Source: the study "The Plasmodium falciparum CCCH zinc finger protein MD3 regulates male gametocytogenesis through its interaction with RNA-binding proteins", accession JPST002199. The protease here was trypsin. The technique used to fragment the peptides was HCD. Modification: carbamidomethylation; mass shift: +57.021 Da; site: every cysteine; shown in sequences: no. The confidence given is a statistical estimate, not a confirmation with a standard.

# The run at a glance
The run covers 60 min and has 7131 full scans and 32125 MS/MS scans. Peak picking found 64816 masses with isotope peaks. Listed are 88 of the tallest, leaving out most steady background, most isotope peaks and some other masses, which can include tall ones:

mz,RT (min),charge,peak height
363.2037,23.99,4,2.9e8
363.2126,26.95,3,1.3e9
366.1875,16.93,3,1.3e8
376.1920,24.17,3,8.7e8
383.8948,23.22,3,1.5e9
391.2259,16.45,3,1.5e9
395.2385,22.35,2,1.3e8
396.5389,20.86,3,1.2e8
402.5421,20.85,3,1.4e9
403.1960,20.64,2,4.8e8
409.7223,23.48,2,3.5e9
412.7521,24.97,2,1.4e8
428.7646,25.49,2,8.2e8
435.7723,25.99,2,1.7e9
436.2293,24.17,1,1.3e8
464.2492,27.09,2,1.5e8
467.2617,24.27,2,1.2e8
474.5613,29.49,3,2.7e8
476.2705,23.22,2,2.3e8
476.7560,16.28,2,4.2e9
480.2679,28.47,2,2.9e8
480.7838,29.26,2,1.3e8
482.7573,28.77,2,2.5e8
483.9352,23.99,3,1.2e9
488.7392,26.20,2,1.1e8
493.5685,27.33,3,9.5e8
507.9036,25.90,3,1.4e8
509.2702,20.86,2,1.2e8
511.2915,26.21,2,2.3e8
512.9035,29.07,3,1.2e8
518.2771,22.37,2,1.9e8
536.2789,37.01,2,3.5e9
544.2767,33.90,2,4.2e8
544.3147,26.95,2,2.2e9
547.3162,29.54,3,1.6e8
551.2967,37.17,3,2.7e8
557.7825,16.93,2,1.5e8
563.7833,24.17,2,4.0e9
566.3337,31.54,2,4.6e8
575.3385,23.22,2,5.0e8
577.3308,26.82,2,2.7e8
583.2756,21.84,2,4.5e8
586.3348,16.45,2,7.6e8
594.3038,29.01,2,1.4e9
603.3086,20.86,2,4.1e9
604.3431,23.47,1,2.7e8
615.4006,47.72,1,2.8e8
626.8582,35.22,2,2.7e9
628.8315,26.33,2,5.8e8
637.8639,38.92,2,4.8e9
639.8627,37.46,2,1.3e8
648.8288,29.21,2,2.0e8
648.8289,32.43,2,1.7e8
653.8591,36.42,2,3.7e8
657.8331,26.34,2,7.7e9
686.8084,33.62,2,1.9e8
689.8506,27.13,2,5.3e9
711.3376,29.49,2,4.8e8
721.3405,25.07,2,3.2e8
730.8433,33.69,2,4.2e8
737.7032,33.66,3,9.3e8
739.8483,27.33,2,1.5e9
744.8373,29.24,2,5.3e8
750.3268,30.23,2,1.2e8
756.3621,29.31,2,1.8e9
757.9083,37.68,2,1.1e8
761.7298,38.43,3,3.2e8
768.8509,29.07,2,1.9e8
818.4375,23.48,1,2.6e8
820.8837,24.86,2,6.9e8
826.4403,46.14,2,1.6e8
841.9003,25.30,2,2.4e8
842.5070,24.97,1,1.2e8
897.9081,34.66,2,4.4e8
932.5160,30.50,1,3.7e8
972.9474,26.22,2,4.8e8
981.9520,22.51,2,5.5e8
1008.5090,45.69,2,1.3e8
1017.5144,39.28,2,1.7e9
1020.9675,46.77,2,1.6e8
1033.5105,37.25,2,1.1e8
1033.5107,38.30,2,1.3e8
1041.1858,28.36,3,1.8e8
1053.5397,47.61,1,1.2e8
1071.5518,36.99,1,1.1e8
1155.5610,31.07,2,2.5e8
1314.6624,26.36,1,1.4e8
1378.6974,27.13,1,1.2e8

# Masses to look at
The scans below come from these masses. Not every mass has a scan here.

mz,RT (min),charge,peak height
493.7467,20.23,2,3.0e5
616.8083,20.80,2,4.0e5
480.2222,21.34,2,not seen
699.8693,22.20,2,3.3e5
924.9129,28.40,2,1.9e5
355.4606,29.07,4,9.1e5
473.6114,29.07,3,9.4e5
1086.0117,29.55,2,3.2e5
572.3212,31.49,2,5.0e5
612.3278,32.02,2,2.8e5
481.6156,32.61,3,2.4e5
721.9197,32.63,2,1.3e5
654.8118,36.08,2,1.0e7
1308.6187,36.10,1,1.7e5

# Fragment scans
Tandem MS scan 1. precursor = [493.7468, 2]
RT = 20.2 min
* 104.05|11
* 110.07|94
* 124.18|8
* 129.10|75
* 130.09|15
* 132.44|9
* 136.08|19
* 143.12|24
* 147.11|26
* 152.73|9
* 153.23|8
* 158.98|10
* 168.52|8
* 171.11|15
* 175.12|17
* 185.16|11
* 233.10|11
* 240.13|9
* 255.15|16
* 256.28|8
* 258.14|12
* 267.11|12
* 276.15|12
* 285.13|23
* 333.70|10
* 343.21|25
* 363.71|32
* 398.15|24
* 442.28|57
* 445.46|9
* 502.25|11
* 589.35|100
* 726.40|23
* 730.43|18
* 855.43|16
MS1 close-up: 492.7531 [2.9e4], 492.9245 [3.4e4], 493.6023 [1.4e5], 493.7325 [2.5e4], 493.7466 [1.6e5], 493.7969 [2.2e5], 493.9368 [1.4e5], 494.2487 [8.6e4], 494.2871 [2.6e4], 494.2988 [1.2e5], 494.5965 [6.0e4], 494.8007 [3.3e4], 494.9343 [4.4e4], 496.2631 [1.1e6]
Peak assignments: immonium M = 104.05 | immonium H = 110.07 | VA-CO internal = 143.12 | VA internal = 171.11 | y1 = 175.12 | a2 = 233.10 | y2-NH3 = 255.15 | EH internal = 267.11 | HF internal = 285.13 | y3 = 343.21 | y6²⁺ = 363.71 | b3 = 398.15 | y4 = 442.28 | y5 = 589.35 | y6 = 726.40
Matches:
1) MEHFVAPR	0.99

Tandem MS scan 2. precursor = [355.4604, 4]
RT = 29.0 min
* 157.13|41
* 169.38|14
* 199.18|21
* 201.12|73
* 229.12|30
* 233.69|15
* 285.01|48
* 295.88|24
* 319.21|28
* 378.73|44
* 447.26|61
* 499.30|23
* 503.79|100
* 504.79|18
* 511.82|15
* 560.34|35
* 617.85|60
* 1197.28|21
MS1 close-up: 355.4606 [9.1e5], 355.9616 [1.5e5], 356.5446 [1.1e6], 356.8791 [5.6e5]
Peak assignments: a2 = 157.13 | LD-CO internal = 201.12 | LD internal = 229.12 | y6²⁺ = 378.73 | y7²⁺ = 447.26 | y4 = 499.30 | y8²⁺ = 503.79 | y9²⁺ = 560.34 | y10²⁺ = 617.85
Matches:
1) ALDILHTRPLNR	0.99

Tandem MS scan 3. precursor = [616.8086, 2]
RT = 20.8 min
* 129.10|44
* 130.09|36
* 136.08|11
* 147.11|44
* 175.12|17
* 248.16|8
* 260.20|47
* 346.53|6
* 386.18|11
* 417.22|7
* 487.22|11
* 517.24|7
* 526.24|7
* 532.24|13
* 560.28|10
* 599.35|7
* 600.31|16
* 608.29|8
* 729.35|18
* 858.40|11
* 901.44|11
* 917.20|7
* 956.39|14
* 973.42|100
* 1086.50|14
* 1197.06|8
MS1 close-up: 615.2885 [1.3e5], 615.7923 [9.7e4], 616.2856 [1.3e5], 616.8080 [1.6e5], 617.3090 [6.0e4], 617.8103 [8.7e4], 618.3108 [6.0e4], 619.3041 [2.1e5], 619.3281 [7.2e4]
Peak assignments: y1-H2O = 129.10 | y1-NH3 = 130.09 | y1 = 147.11 | y2 = 260.20 | b3 = 386.18 | b4 = 487.22 | b5 = 600.31 | b6 = 729.35 | b7 = 858.40 | b8-NH3 = 956.39 | b8 = 973.42 | b9 = 1086.50
Matches:
1) RNDTLEEDLK	0.99

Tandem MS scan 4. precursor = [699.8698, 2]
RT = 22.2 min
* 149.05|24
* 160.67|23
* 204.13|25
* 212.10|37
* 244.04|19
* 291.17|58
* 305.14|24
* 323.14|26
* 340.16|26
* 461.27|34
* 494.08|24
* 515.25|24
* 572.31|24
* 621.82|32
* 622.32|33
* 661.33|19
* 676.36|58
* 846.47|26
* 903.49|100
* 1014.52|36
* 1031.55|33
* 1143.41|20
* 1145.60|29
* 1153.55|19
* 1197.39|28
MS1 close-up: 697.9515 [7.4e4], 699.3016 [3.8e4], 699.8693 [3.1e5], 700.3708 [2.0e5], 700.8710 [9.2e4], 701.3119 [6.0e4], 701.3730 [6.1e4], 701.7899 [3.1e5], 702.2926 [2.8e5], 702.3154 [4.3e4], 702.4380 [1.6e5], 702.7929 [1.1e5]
Peak assignments: y2 = 204.13 | PN internal = 212.10 | y3 = 291.17 | PNQ internal = 340.16 | y5 = 461.27 | y6-NH3 = 572.31 | y13²⁺ = 621.82 | y13²⁺+i = 622.32 | y7 = 676.36 | y9 = 846.47 | y10 = 903.49 | y11-NH3 = 1014.52 | y11 = 1031.55 | y12 = 1145.60
Matches:
1) VGPNQGGLSQGLSGK	0.99

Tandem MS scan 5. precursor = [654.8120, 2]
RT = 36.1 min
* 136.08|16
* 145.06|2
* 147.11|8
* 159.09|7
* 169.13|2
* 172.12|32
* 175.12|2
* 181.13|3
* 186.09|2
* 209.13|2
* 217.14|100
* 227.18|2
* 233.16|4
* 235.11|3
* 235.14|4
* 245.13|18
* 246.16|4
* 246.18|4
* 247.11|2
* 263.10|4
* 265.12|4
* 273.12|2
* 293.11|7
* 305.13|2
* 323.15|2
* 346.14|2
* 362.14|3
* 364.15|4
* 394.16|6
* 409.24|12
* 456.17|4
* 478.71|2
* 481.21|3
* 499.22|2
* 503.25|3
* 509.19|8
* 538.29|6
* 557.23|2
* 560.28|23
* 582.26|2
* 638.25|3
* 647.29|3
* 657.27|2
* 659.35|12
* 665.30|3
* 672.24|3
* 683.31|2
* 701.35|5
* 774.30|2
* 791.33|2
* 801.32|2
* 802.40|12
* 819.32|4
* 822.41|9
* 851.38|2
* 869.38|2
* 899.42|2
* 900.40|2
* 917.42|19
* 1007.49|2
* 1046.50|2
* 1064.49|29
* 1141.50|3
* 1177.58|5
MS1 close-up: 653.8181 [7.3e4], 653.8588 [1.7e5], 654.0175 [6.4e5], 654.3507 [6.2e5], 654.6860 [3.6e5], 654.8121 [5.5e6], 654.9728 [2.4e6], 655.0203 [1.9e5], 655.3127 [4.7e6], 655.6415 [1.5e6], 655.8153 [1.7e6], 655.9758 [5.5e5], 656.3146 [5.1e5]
Peak assignments: immonium Y = 136.08 | y1 = 147.11 | a2 = 217.14 | FD-CO internal = 235.11 | b2 = 245.13 | y2 = 246.18 | TY-H2O internal = 247.11 | FD internal = 263.10 | TY internal = 265.12 | YE internal = 293.11 | FDT-H2O internal = 346.14 | FDT internal = 364.15 | TYE internal = 394.16 | y3 = 409.24 | YEY internal = 456.17 | DTYE internal = 509.19 | y4 = 538.29 | TYEY internal = 557.23 | y5 = 701.35 | y6 = 802.40 | y7-H2O = 899.42 | y7 = 917.42 | y8 = 1064.49 | y9 = 1177.58
Matches:
1) MLFDTYEYVK	0.99
Another precursor seems to contribute: NAHSATTWSGQYVGGAEAR, charge 3, m/z 654.97; its peaks: y1 = 175.12 | b2 = 186.09 | y2 = 246.16 | b3 = 323.15 | y5 = 503.25 | y6 = 560.28 | b6 = 582.26 | y7 = 659.35 | b7 = 683.31 | y8 = 822.41 | b8 = 869.38 | y10 = 1007.49 | b11 = 1141.50

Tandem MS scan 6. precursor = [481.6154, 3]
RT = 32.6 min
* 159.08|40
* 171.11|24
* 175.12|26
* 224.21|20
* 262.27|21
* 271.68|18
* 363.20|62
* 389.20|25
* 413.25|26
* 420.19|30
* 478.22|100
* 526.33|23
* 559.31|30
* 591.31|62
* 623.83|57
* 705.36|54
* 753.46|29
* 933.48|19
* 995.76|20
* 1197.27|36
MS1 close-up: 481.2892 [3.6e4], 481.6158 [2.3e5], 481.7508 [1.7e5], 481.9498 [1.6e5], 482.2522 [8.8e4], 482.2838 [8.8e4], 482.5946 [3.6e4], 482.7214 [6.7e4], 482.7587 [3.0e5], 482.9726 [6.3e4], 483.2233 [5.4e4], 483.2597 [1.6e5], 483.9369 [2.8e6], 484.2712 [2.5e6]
Peak assignments: IG internal = 171.11 | y1 = 175.12 | y3 = 363.20 | y4 = 478.22 | b5 = 526.33 | y5 = 591.31 | b8 = 753.46
Matches:
1) NKIIGLGGVLDTSR	0.90

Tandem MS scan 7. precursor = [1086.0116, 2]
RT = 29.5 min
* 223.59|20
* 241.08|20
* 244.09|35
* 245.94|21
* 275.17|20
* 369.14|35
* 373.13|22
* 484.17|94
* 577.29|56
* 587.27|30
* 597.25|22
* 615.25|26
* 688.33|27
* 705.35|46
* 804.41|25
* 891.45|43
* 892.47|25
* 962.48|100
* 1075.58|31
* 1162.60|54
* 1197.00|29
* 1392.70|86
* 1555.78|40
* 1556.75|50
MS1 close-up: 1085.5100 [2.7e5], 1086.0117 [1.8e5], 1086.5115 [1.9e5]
Peak assignments: b2-H2O = 241.08 | QD internal = 244.09 | y2 = 275.17 | b3-H2O = 369.14 | b4-H2O = 484.17 | y5 = 577.29 | b5-H2O = 597.25 | b5 = 615.25 | y6-NH3 = 688.33 | y6 = 705.35 | y7 = 804.41 | y8 = 891.45 | y9 = 962.48 | y10 = 1075.58 | y11 = 1162.60 | y13 = 1392.70 | y14 = 1555.78
Matches:
1) EEQDLYTESIASVQSNTQK selected as M+1	0.99

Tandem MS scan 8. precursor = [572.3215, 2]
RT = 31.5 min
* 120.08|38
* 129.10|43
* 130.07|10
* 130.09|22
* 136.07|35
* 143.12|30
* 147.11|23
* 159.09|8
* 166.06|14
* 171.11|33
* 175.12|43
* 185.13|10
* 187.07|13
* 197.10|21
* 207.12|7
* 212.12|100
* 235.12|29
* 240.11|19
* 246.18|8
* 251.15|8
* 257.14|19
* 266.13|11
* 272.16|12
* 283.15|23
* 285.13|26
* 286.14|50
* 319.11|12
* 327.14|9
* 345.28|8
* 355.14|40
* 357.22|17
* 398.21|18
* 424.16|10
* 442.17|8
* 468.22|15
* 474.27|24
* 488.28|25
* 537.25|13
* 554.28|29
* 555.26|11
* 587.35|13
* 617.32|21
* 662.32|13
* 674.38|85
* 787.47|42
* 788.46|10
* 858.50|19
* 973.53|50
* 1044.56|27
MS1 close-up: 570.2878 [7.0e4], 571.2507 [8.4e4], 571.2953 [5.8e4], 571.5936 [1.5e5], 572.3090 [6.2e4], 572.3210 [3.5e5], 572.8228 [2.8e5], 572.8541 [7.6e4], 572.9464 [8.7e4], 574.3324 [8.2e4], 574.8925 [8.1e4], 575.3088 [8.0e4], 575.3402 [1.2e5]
Peak assignments: a2 = 143.12 | b2 = 171.11 | y1 = 175.12 | b3 = 286.14 | y4 = 474.27 | y5 = 587.35 | y6 = 674.38 | y7 = 787.47 | y8 = 858.50 | y9 = 973.53 | y10 = 1044.56
Matches:
1) VADALSLAVER	0.99

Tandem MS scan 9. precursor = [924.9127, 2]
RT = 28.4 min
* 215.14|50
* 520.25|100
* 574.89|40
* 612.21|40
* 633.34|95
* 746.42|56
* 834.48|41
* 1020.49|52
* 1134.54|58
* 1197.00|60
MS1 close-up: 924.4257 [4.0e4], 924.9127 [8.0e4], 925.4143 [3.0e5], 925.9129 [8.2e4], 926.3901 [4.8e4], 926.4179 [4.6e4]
Peak assignments: a2 = 215.14 | y4 = 520.25 | y5 = 633.34 | y6 = 746.42 | y8 = 1020.49 | y9 = 1134.54
Matches:
1) ELDNNENNCILNCVK	0.90

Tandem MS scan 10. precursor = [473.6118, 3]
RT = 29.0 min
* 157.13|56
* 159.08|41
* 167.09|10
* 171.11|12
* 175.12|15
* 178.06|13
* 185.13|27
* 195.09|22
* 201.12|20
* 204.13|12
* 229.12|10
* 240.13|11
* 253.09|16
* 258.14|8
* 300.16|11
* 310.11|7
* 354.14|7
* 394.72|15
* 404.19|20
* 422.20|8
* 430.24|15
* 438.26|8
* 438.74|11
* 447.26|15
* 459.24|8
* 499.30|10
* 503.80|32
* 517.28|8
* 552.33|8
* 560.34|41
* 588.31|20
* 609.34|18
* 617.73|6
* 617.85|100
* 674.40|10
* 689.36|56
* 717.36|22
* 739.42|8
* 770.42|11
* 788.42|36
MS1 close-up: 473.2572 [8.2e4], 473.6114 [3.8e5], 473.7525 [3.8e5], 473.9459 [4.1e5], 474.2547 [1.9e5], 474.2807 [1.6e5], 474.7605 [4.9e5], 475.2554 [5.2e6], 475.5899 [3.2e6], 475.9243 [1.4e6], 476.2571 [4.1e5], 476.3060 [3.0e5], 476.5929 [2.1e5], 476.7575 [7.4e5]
Same neutral mass as scan 2, in a different charge state and at about the same time. The peaks in common include that scan's y4, y7²⁺, y8²⁺, y9²⁺ and y10²⁺.
Peak assignments: a2 = 157.13 | y1 = 175.12 | b2 = 185.13 | LD-CO internal = 201.12 | LD internal = 229.12 | b3 = 300.16 | y7-NH3²⁺ = 438.74 | y7²⁺ = 447.26 | y4 = 499.30 | y8²⁺ = 503.80 | y9²⁺ = 560.34 | y10-NH3²⁺ = 609.34 | y10²⁺ = 617.85 | y11²⁺ = 674.40 | y6-NH3 = 739.42
Matches:
1) ALDILHTRPLNR	0.99

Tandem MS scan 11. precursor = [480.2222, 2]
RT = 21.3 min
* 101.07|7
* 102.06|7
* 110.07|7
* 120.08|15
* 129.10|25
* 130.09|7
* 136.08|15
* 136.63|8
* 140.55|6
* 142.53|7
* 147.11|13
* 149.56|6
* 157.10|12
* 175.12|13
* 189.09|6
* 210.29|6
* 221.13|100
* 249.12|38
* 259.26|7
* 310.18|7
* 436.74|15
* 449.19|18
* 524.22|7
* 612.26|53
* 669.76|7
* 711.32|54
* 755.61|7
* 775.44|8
Peak assignments: no assignments
Matches: unidentified

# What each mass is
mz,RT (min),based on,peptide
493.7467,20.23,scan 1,MEHFVAPR
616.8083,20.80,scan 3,RNDTLEEDLK
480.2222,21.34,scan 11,unknown
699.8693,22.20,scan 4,VGPNQGGLSQGLSGK
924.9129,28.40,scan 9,ELDNNENNCILNCVK
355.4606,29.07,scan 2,ALDILHTRPLNR
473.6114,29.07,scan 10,ALDILHTRPLNR
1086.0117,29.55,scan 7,EEQDLYTESIASVQSNTQK selected as M+1
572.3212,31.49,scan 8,VADALSLAVER
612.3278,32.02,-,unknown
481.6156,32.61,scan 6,NKIIGLGGVLDTSR
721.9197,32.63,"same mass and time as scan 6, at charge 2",NKIIGLGGVLDTSR
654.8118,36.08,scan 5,MLFDTYEYVK
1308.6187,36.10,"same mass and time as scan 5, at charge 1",MLFDTYEYVK